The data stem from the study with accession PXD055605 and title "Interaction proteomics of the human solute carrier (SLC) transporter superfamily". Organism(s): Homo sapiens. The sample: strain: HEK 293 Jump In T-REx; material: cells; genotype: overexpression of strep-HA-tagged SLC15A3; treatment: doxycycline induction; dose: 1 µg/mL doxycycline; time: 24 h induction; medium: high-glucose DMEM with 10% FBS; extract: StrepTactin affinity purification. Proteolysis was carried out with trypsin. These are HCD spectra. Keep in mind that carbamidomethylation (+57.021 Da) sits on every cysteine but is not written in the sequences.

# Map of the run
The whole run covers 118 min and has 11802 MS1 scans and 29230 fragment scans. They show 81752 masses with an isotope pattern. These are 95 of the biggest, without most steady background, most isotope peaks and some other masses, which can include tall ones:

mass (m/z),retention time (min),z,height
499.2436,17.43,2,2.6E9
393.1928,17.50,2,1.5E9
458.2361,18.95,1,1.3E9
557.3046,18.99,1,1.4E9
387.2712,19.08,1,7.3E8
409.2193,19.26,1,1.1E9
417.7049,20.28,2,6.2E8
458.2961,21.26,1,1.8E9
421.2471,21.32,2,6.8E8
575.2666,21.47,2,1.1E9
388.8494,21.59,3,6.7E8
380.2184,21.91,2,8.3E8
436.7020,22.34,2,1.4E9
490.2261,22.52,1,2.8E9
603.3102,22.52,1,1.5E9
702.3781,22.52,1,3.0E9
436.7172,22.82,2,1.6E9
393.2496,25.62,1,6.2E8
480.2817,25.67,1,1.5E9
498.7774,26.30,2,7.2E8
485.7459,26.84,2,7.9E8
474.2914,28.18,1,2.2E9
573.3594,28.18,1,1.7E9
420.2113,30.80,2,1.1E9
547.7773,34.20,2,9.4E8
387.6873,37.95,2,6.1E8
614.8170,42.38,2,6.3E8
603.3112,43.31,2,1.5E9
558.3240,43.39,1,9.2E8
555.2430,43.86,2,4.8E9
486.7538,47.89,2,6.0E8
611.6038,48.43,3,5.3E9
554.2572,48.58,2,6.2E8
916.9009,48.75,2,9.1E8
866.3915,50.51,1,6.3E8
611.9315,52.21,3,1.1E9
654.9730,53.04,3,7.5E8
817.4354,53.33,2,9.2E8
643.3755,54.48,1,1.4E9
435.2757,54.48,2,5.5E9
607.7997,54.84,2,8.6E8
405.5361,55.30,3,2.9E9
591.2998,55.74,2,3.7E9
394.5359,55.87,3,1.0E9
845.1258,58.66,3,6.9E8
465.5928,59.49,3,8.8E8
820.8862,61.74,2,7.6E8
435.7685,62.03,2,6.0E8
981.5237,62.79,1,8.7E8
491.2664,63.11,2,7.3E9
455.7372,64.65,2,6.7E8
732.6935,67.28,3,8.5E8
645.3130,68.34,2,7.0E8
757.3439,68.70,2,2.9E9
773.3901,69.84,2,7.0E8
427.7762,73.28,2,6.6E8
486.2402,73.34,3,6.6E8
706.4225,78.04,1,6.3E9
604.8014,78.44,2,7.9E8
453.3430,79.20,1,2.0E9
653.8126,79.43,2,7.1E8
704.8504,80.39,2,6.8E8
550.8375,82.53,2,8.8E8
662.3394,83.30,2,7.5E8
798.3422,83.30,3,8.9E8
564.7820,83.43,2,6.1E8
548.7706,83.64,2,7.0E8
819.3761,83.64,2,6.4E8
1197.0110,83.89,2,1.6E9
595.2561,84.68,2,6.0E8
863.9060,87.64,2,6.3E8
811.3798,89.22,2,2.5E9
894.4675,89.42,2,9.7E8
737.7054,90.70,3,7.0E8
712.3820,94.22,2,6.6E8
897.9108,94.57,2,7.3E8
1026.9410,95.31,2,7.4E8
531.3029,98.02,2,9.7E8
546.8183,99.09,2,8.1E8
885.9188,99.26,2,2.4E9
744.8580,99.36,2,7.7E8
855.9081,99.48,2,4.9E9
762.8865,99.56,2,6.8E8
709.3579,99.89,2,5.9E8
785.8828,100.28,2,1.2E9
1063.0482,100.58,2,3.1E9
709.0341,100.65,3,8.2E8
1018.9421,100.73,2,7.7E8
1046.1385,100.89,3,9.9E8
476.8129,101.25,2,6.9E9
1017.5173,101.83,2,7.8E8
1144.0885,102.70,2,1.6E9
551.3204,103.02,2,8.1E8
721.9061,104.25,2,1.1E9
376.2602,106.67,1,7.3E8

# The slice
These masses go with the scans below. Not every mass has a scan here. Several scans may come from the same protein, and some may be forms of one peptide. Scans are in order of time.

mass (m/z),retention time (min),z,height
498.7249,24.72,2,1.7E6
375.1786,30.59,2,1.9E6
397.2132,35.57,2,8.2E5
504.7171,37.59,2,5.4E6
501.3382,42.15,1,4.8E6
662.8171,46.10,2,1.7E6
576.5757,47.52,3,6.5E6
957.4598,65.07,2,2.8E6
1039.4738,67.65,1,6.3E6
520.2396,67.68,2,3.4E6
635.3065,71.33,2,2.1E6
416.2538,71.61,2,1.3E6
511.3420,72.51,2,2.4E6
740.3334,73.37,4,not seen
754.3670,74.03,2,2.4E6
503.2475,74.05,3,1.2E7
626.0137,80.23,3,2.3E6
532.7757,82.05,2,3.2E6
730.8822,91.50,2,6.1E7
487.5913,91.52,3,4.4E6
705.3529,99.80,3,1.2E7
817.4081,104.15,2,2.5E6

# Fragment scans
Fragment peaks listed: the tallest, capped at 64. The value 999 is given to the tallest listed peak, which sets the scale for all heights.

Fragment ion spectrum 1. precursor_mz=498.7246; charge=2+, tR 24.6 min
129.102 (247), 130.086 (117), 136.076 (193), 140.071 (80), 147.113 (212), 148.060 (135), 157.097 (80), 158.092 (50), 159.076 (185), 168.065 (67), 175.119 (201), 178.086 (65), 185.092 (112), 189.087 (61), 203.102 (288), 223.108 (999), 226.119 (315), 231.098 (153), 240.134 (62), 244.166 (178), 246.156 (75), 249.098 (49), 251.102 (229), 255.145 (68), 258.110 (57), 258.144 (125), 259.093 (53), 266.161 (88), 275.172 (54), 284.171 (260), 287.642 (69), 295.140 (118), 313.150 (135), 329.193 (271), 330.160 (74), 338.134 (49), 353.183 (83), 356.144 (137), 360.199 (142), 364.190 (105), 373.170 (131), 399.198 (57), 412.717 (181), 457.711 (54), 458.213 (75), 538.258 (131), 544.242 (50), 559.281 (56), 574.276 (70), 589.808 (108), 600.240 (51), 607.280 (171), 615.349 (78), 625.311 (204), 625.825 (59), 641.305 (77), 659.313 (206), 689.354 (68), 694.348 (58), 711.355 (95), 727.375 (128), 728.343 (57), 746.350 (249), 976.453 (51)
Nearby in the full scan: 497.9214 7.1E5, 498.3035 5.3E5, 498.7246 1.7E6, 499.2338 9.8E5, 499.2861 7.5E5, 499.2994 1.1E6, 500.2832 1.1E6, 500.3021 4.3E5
Interpreted peaks: 129.10: y1-H2O, 130.09: y1-NH3, 136.08: immonium Y, 147.11: y1, 223.11: a2, 251.10: b2, 266.16: y2-H2O, 284.17: y2, 330.16: y5²⁺, 338.13: b3, 399.20: y3, 641.31: y5-H2O, 659.31: y5, 746.35: y6
Candidate: SYSPYDHK
Confidence: firm
Source protein: Threonylcarbamoyladenosine tRNA methylthiotransferase (CDKAL1, Q5VV42)

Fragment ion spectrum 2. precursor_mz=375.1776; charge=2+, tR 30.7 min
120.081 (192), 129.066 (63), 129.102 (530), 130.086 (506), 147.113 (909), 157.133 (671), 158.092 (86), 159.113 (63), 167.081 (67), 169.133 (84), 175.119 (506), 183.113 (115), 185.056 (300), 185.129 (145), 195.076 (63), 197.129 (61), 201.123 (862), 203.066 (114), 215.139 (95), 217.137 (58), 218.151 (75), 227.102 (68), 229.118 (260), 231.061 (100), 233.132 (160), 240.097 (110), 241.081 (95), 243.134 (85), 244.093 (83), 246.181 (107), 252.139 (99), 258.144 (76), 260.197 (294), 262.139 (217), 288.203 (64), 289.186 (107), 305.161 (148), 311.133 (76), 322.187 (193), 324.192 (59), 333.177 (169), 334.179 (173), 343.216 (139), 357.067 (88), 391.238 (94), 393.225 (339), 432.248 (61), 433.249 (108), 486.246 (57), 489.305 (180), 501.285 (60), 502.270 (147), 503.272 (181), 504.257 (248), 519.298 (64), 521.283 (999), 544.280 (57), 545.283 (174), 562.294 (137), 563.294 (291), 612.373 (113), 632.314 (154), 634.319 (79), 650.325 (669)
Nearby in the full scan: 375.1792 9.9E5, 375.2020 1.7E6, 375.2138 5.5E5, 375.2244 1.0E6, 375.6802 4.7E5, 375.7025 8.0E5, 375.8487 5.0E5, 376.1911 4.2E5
Interpreted peaks: 129.10: y1-H2O, 130.09: y1-NH3, 147.11: y1, 244.09: b3, 262.14: y2, 544.28: y5-H2O, 545.28: y5-H2O M+1, 562.29: y5, 563.29: y5 M+1
Candidate: DAGDKDK selected as M+1
Confidence: fair
Source protein: 26S proteasome non-ATPase regulatory subunit 2 (PSMD2, Q13200), if the peptide is right

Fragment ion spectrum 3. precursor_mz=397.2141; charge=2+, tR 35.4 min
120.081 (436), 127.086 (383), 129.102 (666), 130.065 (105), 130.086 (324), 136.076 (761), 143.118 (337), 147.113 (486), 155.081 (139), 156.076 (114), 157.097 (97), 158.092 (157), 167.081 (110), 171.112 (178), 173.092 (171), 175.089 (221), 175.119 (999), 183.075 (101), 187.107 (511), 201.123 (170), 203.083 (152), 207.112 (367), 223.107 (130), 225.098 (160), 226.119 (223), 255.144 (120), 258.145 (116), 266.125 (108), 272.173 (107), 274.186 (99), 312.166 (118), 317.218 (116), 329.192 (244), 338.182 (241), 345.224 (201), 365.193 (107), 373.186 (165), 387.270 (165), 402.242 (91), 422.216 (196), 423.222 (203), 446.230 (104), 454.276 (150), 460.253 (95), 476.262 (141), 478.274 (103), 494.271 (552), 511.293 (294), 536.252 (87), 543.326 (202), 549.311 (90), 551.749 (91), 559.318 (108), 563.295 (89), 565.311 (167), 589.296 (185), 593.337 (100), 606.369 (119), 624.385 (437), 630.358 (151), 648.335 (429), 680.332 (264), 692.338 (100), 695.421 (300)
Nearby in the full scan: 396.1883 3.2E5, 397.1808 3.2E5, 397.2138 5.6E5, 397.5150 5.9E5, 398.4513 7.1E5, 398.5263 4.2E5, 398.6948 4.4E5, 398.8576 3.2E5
Interpreted peaks: 136.08: immonium Y, 158.09: y1-NH3, 173.09: a2, 175.12: y1, 183.08: b2-H2O, 338.18: y2, 476.26: y4-H2O, 494.27: y4, 593.34: y5
Candidate: EAVGVYR
Confidence: fair
Source protein: Histone-lysine N-methyltransferase 2A (KMT2A, Q03164) (or a close relative), if the peptide is right

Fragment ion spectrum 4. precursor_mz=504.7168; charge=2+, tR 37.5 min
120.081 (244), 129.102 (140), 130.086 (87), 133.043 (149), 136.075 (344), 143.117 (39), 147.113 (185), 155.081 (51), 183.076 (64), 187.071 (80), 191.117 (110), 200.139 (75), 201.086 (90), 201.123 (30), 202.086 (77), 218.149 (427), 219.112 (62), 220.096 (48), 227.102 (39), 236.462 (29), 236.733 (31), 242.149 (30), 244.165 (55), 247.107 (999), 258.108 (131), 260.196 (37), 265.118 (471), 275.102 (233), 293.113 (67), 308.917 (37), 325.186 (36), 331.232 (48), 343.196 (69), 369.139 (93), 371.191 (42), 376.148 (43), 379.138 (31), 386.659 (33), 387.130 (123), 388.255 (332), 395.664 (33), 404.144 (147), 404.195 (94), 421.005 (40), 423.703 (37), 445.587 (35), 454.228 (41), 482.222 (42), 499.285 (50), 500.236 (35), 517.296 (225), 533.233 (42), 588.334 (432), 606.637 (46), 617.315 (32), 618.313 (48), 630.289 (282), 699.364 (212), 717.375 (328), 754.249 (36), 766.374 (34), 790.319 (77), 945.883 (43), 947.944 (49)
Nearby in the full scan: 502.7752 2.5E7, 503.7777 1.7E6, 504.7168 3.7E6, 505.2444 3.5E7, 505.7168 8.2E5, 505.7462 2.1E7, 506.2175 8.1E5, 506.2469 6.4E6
Interpreted peaks: 120.08: immonium F, 129.10: y1-H2O, 130.09: y1-NH3, 133.04: immonium C(cam), 147.11: y1, 191.12: a2, 219.11: b2, 244.17: y2, 379.14: b3, 386.66: y6-H2O²⁺, 395.66: y6²⁺, 404.20: y3, 533.23: y4, 630.29: y5, 790.32: y6
Candidate: FACPECPK
Confidence: firm
Source protein: Transcription factor Sp1 (SP1, P08047)
Another precursor seems to contribute: EYEAEGIAK, 2+, precursor 505.24. Ions: 218.15: y2, 293.11: b2, 331.23: y3, 388.26: y4, 517.30: y5, 588.33: y6, 717.38: y7

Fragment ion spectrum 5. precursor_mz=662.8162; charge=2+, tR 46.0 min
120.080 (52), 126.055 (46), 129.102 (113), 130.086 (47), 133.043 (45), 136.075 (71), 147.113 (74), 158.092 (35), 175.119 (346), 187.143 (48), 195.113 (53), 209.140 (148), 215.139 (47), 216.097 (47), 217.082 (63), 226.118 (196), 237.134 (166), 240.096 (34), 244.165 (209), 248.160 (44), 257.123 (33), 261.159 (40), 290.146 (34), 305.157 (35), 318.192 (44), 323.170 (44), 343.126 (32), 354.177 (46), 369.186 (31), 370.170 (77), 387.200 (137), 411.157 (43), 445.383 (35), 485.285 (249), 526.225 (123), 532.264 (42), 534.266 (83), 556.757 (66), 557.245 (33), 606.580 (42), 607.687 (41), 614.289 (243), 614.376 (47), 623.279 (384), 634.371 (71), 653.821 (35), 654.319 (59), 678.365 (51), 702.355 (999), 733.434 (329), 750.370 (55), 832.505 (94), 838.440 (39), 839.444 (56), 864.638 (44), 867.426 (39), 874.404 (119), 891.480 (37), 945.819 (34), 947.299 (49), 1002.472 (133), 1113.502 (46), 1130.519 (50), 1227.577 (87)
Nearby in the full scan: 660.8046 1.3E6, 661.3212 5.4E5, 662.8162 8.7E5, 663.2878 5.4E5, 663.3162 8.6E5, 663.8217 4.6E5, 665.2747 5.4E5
Interpreted peaks: 120.08: immonium F, 158.09: y1-NH3, 175.12: y1, 195.11: b2, 226.12: int PQ, 257.12: int QQ, 290.15: y2, 305.16: b3-H2O, 323.17: b3, 354.18: int PQQ, 369.19: y3-H2O, 370.17: y3-NH3, 387.20: y3, 526.23: int PQQGD, 534.27: y4, 556.76: y10-H2O²⁺, 557.25: y10-NH3²⁺, 614.29: y11²⁺, 623.28: b6, 702.36: y6, 874.40: y8, 1002.47: y9, 1113.50: y10-NH3, 1130.52: y10, 1227.58: y11
Candidate: PPQQGDPAFPDR
Confidence: firm
Source protein: Rho-related GTP-binding protein RhoU (RHOU, Q7L0Q8)

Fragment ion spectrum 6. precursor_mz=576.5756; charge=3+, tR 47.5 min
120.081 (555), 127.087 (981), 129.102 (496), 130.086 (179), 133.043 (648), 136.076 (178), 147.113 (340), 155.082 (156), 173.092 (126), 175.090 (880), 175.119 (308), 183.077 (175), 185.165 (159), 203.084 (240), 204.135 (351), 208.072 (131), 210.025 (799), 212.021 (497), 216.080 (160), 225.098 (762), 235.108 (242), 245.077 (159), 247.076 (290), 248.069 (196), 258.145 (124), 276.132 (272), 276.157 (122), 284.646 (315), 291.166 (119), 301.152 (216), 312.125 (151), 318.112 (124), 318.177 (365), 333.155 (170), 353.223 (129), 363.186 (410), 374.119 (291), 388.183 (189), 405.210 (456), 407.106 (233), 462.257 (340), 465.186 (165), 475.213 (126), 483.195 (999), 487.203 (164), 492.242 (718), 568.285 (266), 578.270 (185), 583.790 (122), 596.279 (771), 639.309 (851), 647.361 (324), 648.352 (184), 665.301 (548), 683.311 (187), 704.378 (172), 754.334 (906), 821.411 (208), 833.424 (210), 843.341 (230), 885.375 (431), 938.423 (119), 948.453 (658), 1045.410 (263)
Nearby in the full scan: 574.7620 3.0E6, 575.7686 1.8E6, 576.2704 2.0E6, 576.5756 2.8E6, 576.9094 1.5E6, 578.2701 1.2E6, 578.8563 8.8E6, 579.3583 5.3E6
Interpreted peaks: 120.08: immonium F, 129.10: y1-H2O, 130.09: y1-NH3, 133.04: immonium C(cam), 147.11: y1, 204.14: y2, 225.10: b2, 235.11: int FS, 247.08: int MD, 248.07: int SC, 301.15: y3-NH3, 318.18: y3, 333.16: b7-H2O²⁺, 388.18: y4-NH3, 405.21: y4, 407.11: int CMD, 465.19: b5-H2O, 475.21: y5-NH3, 483.20: b5, 492.24: y5, 568.29: a6, 578.27: b6-H2O, 596.28: b6, 639.31: y6, 665.30: b7-H2O, 683.31: b7, 754.33: y7, 843.34: b8, 885.38: y8, 1045.41: y9
Candidate: SHSGNISCMDFSSNGK
Confidence: firm
Source protein: Transducin beta-like protein 2 (TBL2, Q9Y4P3)

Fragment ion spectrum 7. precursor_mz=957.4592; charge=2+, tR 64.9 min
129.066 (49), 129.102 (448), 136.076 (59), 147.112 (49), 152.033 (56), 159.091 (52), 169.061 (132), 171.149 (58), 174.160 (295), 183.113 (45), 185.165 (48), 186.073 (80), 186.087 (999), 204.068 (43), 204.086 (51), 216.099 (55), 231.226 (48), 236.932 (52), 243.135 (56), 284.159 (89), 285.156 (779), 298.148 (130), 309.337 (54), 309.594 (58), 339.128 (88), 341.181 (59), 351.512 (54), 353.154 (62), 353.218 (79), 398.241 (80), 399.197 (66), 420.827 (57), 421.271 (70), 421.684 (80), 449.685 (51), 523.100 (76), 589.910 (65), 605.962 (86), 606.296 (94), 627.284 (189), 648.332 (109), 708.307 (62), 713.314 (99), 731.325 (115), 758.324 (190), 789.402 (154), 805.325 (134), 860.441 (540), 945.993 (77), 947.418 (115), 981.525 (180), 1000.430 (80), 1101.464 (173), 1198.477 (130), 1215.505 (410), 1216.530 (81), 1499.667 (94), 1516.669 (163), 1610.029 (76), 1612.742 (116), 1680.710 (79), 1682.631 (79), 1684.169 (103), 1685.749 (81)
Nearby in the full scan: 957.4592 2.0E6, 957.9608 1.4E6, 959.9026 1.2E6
Interpreted peaks: 169.06: b2-NH3, 186.09: b2, 216.10: int NT, 285.16: b3, 298.15: y3, 353.15: int NTH, 398.24: b4, 399.20: y4, 627.28: y6, 758.32: y7, 1000.43: y9, 1101.46: y10, 1198.48: y11-NH3, 1215.51: y11, 1499.67: y14-NH3, 1516.67: y14, 1612.74: y15-NH3
Candidate: GQVLSTINTNQMNNTHAA
Confidence: firm
Source protein: Transducin beta-like protein 2 (TBL2, Q9Y4P3)

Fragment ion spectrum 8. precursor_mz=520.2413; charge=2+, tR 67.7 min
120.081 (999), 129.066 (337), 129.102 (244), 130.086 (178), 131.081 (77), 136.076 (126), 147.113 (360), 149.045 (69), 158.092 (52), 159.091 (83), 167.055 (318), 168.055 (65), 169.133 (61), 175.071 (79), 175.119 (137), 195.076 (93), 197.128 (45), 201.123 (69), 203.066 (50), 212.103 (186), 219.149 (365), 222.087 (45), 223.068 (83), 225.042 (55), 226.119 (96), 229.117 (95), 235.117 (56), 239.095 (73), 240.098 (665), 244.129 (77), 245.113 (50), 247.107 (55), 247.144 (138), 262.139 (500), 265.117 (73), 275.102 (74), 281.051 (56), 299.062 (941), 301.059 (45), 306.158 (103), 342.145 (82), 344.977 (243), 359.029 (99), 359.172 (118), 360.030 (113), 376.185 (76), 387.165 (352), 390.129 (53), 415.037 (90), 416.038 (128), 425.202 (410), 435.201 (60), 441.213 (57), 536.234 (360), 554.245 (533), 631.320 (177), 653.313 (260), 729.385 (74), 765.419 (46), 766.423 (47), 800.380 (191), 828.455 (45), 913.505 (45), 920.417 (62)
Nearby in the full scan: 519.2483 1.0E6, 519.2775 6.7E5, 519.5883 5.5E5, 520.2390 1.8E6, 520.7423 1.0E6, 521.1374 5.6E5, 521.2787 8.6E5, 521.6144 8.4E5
Interpreted peaks: 120.08: immonium F, 129.10: y1-H2O, 130.09: y1-NH3, 136.08: immonium Y, 147.11: y1, 201.12: int VE-CO, 212.10: a2, 219.15: int FV-CO, 222.09: b2-H2O, 223.07: b2-NH3, 229.12: int VE, 240.10: b2, 244.13: y2-H2O, 245.11: y2-NH3, 247.14: int FV, 262.14: y2, 359.17: a3, 376.19: int FVE, 387.17: b3, 425.20: y3, 536.23: y4-H2O, 554.25: y4, 653.31: y5, 800.38: y6
Candidate: [Gln->pyro-Glu]-QQFVEYDK
Confidence: firm
Source protein: Reticulocalbin-2 (RCN2, Q14257)

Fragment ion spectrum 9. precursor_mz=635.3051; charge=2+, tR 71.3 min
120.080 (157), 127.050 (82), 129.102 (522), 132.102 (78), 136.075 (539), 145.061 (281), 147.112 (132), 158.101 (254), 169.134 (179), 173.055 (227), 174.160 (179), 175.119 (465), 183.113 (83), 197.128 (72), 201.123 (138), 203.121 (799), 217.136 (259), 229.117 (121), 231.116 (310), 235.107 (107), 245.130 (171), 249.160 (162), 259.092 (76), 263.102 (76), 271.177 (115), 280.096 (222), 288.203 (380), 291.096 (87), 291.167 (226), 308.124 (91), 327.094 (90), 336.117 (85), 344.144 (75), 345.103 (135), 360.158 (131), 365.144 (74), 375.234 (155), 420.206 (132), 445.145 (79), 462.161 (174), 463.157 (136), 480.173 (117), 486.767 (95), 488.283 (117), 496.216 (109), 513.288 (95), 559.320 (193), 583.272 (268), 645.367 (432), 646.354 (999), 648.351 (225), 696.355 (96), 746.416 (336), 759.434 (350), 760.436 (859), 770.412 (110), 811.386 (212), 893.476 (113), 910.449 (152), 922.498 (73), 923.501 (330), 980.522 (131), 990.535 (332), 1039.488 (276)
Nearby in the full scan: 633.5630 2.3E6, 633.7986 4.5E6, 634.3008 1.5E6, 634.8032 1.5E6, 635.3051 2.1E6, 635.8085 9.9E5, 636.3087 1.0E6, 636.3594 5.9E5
Interpreted peaks: 129.10: y1-H2O, 136.08: immonium Y, 147.11: y1, 203.12: a2, 231.12: b2, 291.17: y3, 344.14: int EVD, 360.16: b3, 420.21: y4, 583.27: y5, 696.36: y6, 811.39: y7, 910.45: y8, 1039.49: y9
Candidate: MVEVDIYESGK
Confidence: firm
Source protein: Threonylcarbamoyladenosine tRNA methylthiotransferase (CDKAL1, Q5VV42)

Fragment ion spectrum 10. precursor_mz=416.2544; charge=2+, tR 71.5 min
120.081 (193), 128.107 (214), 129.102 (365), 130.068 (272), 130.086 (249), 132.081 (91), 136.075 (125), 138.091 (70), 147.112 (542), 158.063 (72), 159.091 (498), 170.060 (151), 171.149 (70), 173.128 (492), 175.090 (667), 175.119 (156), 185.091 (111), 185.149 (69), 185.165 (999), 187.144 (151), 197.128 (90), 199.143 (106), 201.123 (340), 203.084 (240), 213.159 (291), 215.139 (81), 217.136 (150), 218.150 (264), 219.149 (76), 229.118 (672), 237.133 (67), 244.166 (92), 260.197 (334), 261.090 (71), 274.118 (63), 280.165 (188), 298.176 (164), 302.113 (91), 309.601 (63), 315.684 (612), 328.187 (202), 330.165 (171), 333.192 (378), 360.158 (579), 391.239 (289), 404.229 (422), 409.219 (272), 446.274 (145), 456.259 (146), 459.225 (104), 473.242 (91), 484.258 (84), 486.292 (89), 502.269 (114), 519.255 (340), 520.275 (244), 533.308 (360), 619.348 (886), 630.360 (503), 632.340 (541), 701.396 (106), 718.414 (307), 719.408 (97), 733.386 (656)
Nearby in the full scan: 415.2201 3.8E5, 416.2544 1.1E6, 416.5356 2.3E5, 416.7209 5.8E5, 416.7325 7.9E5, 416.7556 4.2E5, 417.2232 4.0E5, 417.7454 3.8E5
Interpreted peaks: 129.10: y1-H2O, 130.09: y1-NH3, 147.11: y1, 185.17: a2, 213.16: b2, 260.20: y2, 328.19: int VVE, 360.16: int VEM, 391.24: y3, 459.23: int VVEM, 473.24: int VEMI, 502.27: y4-H2O, 520.28: y4, 619.35: y5, 701.40: y6-NH3, 718.41: y6
Candidate: IVVEMIK
Confidence: firm
Source protein: Exportin-5 (XPO5, Q9HAV4)

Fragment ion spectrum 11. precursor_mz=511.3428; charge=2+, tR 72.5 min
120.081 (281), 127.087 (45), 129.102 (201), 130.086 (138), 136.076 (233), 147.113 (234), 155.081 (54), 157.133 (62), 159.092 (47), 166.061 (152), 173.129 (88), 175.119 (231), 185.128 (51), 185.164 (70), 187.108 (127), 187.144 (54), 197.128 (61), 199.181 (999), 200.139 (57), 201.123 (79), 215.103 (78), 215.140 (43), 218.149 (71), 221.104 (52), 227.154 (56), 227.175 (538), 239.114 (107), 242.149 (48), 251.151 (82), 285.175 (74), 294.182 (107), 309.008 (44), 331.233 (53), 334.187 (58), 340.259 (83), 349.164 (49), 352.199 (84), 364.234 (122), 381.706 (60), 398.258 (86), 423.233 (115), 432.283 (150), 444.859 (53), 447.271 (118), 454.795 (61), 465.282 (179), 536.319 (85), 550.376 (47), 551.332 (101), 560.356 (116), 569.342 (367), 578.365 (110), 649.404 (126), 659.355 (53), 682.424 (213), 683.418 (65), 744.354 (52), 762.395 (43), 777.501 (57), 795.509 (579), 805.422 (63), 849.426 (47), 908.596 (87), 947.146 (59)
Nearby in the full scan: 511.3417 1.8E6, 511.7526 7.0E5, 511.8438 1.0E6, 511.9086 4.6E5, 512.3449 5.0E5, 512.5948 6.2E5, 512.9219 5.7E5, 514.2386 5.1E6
Interpreted peaks: 129.10: y1-H2O, 130.09: y1-NH3, 147.11: y1, 157.13: int LA-CO, 185.13: int LA, 187.14: int TL-CO, 197.13: int TL-H2O, 199.18: a2, 200.14: y2-H2O, 201.12: y2-NH3, 215.14: int TL, 218.15: y2, 221.10: int HT-H2O, 227.18: b2, 239.11: int HT, 251.15: int IH, 285.18: y5²⁺, 331.23: y3, 334.19: int IHT-H2O, 340.26: b3, 352.20: int IHT, 364.23: int LIH, 398.26: y7²⁺, 423.23: int HTLA, 432.28: y4, 454.80: y8²⁺, 465.28: int LIHT, 551.33: y5-H2O, 569.34: y5, 682.42: y6, 777.50: y7-H2O, 795.51: y7, 908.60: y8
Candidate: IILIHTLAK
Confidence: firm
Source protein: Endoplasmic reticulum metallopeptidase 1 (ERMP1, Q7Z2K6)

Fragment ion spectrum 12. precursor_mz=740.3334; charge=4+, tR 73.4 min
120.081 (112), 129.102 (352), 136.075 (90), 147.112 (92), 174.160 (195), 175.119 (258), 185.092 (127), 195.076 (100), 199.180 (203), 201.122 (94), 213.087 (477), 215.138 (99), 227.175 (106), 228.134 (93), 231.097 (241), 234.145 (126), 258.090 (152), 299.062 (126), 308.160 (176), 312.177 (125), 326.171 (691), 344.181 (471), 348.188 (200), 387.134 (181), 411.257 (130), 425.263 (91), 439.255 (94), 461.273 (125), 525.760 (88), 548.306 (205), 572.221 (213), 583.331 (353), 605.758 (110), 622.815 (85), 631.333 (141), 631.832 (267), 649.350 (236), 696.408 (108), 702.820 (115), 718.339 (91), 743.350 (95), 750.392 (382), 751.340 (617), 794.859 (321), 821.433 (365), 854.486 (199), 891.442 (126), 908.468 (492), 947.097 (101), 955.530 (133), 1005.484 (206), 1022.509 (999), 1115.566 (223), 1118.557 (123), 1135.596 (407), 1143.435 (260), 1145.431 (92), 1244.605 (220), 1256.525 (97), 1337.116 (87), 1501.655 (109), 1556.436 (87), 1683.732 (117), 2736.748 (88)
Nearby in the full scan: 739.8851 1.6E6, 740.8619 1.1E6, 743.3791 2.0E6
Interpreted peaks: 175.12: y1, 312.18: y2, 387.13: int PCE, 411.26: int LLSP, 425.26: y3, 572.22: b10²⁺, 583.33: y5, 622.82: y11²⁺, 696.41: y6, 702.82: y12²⁺, 751.34: y13²⁺, 794.86: y14²⁺, 854.49: y8, 955.53: y9, 1115.57: y10, 1143.44: b10, 1244.61: y11, 1256.53: b11
Candidate: ICHEGSSQEDLLSPCECTGTLGTIHR selected as M+1
Confidence: firm
Source protein: E3 ubiquitin-protein ligase MARCHF3 (MARCHF3, Q86UD3)

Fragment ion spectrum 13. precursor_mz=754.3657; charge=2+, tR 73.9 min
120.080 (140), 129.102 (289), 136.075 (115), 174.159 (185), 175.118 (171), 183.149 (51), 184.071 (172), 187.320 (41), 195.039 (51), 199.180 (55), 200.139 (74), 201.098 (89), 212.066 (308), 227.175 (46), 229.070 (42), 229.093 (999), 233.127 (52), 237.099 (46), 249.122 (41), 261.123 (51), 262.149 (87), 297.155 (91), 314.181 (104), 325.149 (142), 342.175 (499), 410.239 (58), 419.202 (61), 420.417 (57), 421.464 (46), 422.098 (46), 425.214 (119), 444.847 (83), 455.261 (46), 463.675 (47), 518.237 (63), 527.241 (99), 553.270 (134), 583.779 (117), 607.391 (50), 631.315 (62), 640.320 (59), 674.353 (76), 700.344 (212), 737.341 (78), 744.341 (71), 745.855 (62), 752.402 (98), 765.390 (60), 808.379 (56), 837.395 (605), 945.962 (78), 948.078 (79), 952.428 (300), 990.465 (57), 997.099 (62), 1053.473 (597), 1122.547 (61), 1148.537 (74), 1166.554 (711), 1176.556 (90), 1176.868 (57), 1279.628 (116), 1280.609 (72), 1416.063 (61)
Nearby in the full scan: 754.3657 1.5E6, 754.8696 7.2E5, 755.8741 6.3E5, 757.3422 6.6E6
Interpreted peaks: 120.08: immonium F, 136.08: immonium Y, 175.12: y1, 199.18: int IL-CO, 201.10: a2, 212.07: b2-NH3, 227.18: int IL, 229.09: b2, 262.15: y2, 314.18: a3, 325.15: b3-NH3, 342.18: b3, 419.20: y6²⁺, 425.21: y3, 455.26: b4, 518.24: y8-H2O²⁺, 527.24: y8²⁺, 553.27: y4, 583.78: y9²⁺, 631.32: y10-H2O²⁺, 640.32: y10²⁺, 700.34: y5, 745.86: precursor-NH3²⁺, 837.40: y6, 952.43: y7, 1053.47: y8, 1148.54: y9-H2O, 1166.55: y9, 1279.63: y10
Candidate: NNILTDHFQYSR
Confidence: firm
Source protein: Solute carrier family 35 member E1 (SLC35E1, Q96K37)

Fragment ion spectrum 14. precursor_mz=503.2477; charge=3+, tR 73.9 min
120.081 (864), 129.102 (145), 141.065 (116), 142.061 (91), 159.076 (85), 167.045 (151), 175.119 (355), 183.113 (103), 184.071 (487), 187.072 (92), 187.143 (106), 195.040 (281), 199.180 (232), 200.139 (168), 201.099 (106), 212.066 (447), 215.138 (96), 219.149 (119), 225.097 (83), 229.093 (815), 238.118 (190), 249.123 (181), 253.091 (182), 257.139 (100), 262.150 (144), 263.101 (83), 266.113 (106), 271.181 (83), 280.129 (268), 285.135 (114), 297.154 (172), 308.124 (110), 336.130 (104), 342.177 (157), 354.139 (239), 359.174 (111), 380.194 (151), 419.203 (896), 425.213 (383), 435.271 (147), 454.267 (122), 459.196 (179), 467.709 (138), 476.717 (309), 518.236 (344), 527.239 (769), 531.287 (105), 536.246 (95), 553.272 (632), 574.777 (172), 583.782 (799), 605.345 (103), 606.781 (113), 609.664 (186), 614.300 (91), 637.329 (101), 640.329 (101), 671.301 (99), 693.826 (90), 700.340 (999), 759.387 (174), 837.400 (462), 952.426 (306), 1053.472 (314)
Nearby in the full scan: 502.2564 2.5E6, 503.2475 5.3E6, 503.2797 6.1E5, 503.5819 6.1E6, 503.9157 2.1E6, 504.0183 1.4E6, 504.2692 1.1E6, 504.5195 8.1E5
Same neutral mass as scan 13, in a different charge state and at about the same time. The peaks in common include that scan's y5, y6, y6²⁺, y7, y8, y8²⁺, y9²⁺ and y10²⁺.
Interpreted peaks: 120.08: immonium F, 175.12: y1, 187.14: int LT-CO, 201.10: a2, 212.07: b2-NH3, 215.14: int LT, 225.10: int DH-CO, 229.09: b2, 253.09: int DH, 257.14: int HF-CO, 262.15: y2, 285.14: int HF, 336.13: int TDH-H2O, 342.18: b3, 354.14: int TDH, 419.20: y6²⁺, 425.21: y3, 467.71: y7-H2O²⁺, 476.72: y7²⁺, 518.24: y8-H2O²⁺, 527.24: y8²⁺, 536.25: y4-NH3, 553.27: y4, 574.78: y9-H2O²⁺, 583.78: y9²⁺, 640.33: y10²⁺, 700.34: y5, 837.40: y6, 952.43: y7, 1053.47: y8
Candidate: NNILTDHFQYSR
Confidence: firm
Source protein: Solute carrier family 35 member E1 (SLC35E1, Q96K37)

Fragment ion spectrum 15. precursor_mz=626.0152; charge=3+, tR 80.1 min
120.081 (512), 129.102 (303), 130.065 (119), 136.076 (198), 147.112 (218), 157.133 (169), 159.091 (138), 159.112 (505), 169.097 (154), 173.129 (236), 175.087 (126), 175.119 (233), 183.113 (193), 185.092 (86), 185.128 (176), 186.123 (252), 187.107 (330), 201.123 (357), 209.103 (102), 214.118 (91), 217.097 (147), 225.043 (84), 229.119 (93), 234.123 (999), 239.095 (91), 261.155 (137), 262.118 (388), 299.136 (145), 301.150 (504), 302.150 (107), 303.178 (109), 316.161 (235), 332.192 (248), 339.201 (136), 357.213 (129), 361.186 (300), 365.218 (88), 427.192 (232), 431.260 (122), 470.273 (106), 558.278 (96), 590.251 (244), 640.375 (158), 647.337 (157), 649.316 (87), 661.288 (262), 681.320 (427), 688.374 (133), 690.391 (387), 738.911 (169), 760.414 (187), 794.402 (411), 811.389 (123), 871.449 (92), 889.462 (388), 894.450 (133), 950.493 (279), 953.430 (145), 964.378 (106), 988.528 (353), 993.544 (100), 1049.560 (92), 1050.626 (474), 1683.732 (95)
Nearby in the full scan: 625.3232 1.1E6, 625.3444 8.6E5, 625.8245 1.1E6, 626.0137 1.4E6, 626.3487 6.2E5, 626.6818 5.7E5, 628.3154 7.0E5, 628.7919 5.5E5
Interpreted peaks: 129.10: y1-H2O, 147.11: y1, 159.11: a2, 169.10: b2-H2O, 187.11: b2, 299.14: int PSN, 301.15: b3, 427.19: int PSNQ, 470.27: y4, 640.38: y6, 681.32: b7-NH3, 690.39: y13²⁺, 738.91: y14²⁺, 1050.63: y10
Candidate: SVNVPSNQPSLLGLHSVK
Confidence: good
Source protein: E3 ubiquitin-protein ligase MARCHF3 (MARCHF3, Q86UD3)
Another precursor seems to contribute: NFVELTDVANK, 2+, precursor 625.32. Ions: 261.16: y2, 262.12: b2, 332.19: y3, 361.19: b3, 431.26: y4, 647.34: y6, 760.41: y7, 889.46: y8, 988.53: y9

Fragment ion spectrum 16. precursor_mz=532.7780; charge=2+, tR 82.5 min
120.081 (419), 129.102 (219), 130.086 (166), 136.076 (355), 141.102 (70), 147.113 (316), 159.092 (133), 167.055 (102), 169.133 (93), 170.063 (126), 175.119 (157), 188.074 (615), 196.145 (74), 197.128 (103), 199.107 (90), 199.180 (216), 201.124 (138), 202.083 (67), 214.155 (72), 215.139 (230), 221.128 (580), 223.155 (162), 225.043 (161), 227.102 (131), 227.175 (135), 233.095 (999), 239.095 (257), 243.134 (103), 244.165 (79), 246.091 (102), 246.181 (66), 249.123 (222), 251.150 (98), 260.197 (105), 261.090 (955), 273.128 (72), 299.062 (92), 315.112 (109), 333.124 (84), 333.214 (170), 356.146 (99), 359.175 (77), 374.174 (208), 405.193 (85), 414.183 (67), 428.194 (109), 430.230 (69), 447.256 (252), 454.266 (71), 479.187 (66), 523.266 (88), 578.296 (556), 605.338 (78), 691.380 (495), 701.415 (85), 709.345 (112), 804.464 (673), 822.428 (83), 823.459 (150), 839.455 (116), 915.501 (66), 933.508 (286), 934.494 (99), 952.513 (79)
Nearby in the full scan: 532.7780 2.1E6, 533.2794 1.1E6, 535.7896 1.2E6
Interpreted peaks: 129.10: y1-H2O, 130.09: y1-NH3, 147.11: y1, 199.18: int LL-CO, 202.08: int NS, 215.14: int EL-CO, 227.18: int LL, 233.10: a2, 243.13: int EL, 246.09: int MN, 246.18: y2, 261.09: b2, 315.11: int MNS-H2O, 333.12: int MNS, 333.21: y3, 359.18: int LMN, 374.17: b3, 430.23: y4-NH3, 447.26: y4, 578.30: y5, 691.38: y6, 804.46: y7, 915.50: y8-H2O, 933.51: y8
Candidate: MELLMNSVK
Confidence: firm
Source protein: tRNA-uridine aminocarboxypropyltransferase 2 (DTWD2, Q8NBA8)

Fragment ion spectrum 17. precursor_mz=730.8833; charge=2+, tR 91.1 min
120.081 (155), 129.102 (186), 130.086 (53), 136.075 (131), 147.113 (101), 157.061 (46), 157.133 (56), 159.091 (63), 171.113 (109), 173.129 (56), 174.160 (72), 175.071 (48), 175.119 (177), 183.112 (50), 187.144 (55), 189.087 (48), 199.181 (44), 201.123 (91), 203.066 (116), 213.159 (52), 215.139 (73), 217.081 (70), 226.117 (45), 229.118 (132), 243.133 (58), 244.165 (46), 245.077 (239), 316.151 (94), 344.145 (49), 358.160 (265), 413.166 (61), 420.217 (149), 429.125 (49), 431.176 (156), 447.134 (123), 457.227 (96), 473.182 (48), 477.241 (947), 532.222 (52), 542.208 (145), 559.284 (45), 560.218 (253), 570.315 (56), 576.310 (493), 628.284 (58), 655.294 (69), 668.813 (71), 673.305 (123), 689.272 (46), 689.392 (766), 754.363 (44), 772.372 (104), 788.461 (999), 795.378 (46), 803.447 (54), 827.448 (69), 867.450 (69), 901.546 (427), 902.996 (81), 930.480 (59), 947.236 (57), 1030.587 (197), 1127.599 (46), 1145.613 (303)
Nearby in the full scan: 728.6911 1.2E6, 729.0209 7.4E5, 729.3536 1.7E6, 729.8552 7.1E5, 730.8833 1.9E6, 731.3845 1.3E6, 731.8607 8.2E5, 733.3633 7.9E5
Interpreted peaks: 175.07: a2, 175.12: y1, 189.09: int ST, 201.12: int DI-CO, 203.07: b2, 213.16: int IV, 215.14: int EI-CO, 217.08: int DE-CO, 229.12: int DI, 243.13: int EI, 245.08: int DE, 316.15: b3, 344.15: int DID, 358.16: int IDE, 413.17: b4-H2O, 420.22: y4, 431.18: b4, 457.23: int DEIV, 477.24: y5, 532.22: a5, 542.21: b5-H2O, 559.28: y6-NH3, 560.22: b5, 576.31: y6, 655.29: b6-H2O, 673.31: b6, 689.39: y7, 754.36: b7-H2O, 772.37: b7, 788.46: y8, 867.45: b8-H2O, 901.55: y9, 1030.59: y10, 1127.60: y11-H2O, 1145.61: y11
Candidate: SDIDEIVLVGGSTR
Confidence: firm
Source protein: Endoplasmic reticulum chaperone BiP (HSPA5, P11021)

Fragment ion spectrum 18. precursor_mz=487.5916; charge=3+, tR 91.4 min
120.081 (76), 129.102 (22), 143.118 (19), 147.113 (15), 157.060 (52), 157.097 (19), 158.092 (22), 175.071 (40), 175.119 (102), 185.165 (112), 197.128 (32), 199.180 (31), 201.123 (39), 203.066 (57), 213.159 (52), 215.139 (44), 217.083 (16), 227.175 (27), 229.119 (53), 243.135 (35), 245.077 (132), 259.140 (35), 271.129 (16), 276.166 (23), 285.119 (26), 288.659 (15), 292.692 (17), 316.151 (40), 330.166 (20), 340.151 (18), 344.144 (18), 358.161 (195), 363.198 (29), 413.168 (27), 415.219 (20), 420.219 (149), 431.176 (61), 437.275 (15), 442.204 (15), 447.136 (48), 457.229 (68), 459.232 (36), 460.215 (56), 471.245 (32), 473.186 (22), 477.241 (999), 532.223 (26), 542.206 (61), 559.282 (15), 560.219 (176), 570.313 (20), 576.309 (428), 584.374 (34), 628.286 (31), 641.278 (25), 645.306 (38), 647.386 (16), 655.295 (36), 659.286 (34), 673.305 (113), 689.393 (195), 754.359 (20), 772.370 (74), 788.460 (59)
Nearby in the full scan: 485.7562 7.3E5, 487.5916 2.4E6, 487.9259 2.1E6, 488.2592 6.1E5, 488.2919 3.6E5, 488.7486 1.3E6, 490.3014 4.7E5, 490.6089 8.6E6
The same neutral mass as scan 17, in a different charge state and at about the same time. The peaks in common include that scan's b6, b7, y1, y4, y5, y6, y7 and y8.
Interpreted peaks: 129.10: int VG-CO, 157.10: int VG, 158.09: y1-NH3, 175.07: a2, 175.12: y1, 185.17: int IV-CO, 201.12: int DI-CO, 203.07: b2, 213.16: int IV, 215.14: int EI-CO, 217.08: int DE-CO, 229.12: int DI, 243.14: int EI, 245.08: int DE, 259.14: y2-NH3, 276.17: y2, 288.66: y6²⁺, 316.15: b3, 340.15: int IDE-H2O, 344.14: int DID, 358.16: int IDE, 363.20: y3, 413.17: b4-H2O, 420.22: y4, 431.18: b4, 457.23: int DEIV, 459.23: y5-H2O, 460.22: y5-NH3, 471.25: int IDEI, 473.19: int DIDE, 477.24: y5, 532.22: a5, 542.21: b5-H2O, 559.28: y6-NH3, 560.22: b5, 576.31: y6, 645.31: a6, 655.30: b6-H2O, 673.31: b6, 689.39: y7, 754.36: b7-H2O, 772.37: b7, 788.46: y8
Candidate: SDIDEIVLVGGSTR
Confidence: firm
Source protein: Endoplasmic reticulum chaperone BiP (HSPA5, P11021)

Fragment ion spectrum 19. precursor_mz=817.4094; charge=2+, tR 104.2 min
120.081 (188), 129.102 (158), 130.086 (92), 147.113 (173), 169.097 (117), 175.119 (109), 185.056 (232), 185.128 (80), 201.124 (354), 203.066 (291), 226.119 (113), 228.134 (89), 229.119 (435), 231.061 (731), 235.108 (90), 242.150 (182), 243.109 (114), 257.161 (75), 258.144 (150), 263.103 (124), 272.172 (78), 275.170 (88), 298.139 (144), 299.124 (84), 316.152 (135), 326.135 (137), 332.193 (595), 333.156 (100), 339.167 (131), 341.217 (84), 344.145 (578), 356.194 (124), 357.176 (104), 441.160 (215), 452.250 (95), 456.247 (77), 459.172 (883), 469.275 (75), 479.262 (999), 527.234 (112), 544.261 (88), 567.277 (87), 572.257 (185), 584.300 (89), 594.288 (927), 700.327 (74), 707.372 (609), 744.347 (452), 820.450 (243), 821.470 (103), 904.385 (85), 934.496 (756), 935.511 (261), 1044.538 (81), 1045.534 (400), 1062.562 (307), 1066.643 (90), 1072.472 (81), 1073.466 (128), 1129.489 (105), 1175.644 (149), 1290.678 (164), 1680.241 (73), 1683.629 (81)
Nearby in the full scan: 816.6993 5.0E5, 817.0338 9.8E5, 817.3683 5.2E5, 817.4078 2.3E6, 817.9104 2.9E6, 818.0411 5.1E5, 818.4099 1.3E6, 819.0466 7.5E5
Interpreted peaks: 120.08: immonium F, 129.10: y1-H2O, 130.09: y1-NH3, 147.11: y1, 201.12: int DL-CO, 203.07: a2, 228.13: int NL, 229.12: int DL, 231.06: b2, 235.11: int DF-CO, 242.15: int LQ, 243.11: int QN, 257.16: y2-H2O, 258.14: y2-NH3, 263.10: int DF, 275.17: y2, 316.15: a3, 326.14: b3-H2O, 332.19: y3, 333.16: int FGQ, 341.22: int NLI, 344.15: b3, 356.19: int LQN, 357.18: int DLQ, 441.16: b4-H2O, 456.25: int NLID, 459.17: b4, 469.28: int LQNL, 479.26: y4, 544.26: a5, 572.26: b5, 594.29: y5, 707.37: y6, 820.45: y7, 934.50: y8, 1044.54: y9-H2O, 1045.53: y9-NH3, 1062.56: y9, 1175.64: y10, 1290.68: y11
Candidate: DDLDLQNLIDFGQK
Confidence: firm
Source protein: Tetraspanin-33 (TSPAN33, Q86UF1)

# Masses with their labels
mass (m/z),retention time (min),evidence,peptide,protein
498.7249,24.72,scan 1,SYSPYDHK,CDKAL1
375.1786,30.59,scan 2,DAGDKDK selected as M+1 (uncertain),"PSMD2, if the peptide is right"
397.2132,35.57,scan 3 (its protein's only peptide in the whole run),EAVGVYR (uncertain),"KMT2A (or a close relative), if the peptide is right (rests on one peptide)"
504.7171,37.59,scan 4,FACPECPK,SP1
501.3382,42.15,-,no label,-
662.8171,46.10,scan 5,PPQQGDPAFPDR,RHOU
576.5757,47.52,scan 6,SHSGNISCMDFSSNGK,TBL2
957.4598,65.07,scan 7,GQVLSTINTNQMNNTHAA,TBL2
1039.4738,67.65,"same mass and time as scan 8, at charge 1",[Gln->pyro-Glu]-QQFVEYDK,RCN2
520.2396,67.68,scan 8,[Gln->pyro-Glu]-QQFVEYDK,RCN2
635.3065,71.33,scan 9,MVEVDIYESGK,CDKAL1
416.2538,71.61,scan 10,IVVEMIK,XPO5
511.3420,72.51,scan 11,IILIHTLAK,ERMP1
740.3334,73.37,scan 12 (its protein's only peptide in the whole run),ICHEGSSQEDLLSPCECTGTLGTIHR selected as M+1,MARCHF3 (rests on one peptide)
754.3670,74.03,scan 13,NNILTDHFQYSR,SLC35E1
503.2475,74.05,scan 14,NNILTDHFQYSR,SLC35E1
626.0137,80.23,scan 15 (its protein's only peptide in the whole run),SVNVPSNQPSLLGLHSVK,MARCHF3 (rests on one peptide)
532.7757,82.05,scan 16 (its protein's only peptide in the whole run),MELLMNSVK,DTWD2 (rests on one peptide)
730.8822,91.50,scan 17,SDIDEIVLVGGSTR,HSPA5
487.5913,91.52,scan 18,SDIDEIVLVGGSTR,HSPA5
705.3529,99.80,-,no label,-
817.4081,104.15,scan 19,DDLDLQNLIDFGQK,TSPAN33

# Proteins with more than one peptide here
- Scans 1 and 9: 2 peptides of Threonylcarbamoyladenosine tRNA methylthiotransferase (CDKAL1, Q5VV42). These scans cover residues 426-433 and 474-484 of its 579 residues.
- Scans 6 and 7: 2 peptides of Transducin beta-like protein 2 (TBL2, Q9Y4P3). These scans cover residues 88-103 and 219-236 of its 447 residues.
- Scans 12 and 15: 2 peptides of E3 ubiquitin-protein ligase MARCHF3 (MARCHF3, Q86UD3). These scans cover residues 73-98 and 228-245 of its 253 residues.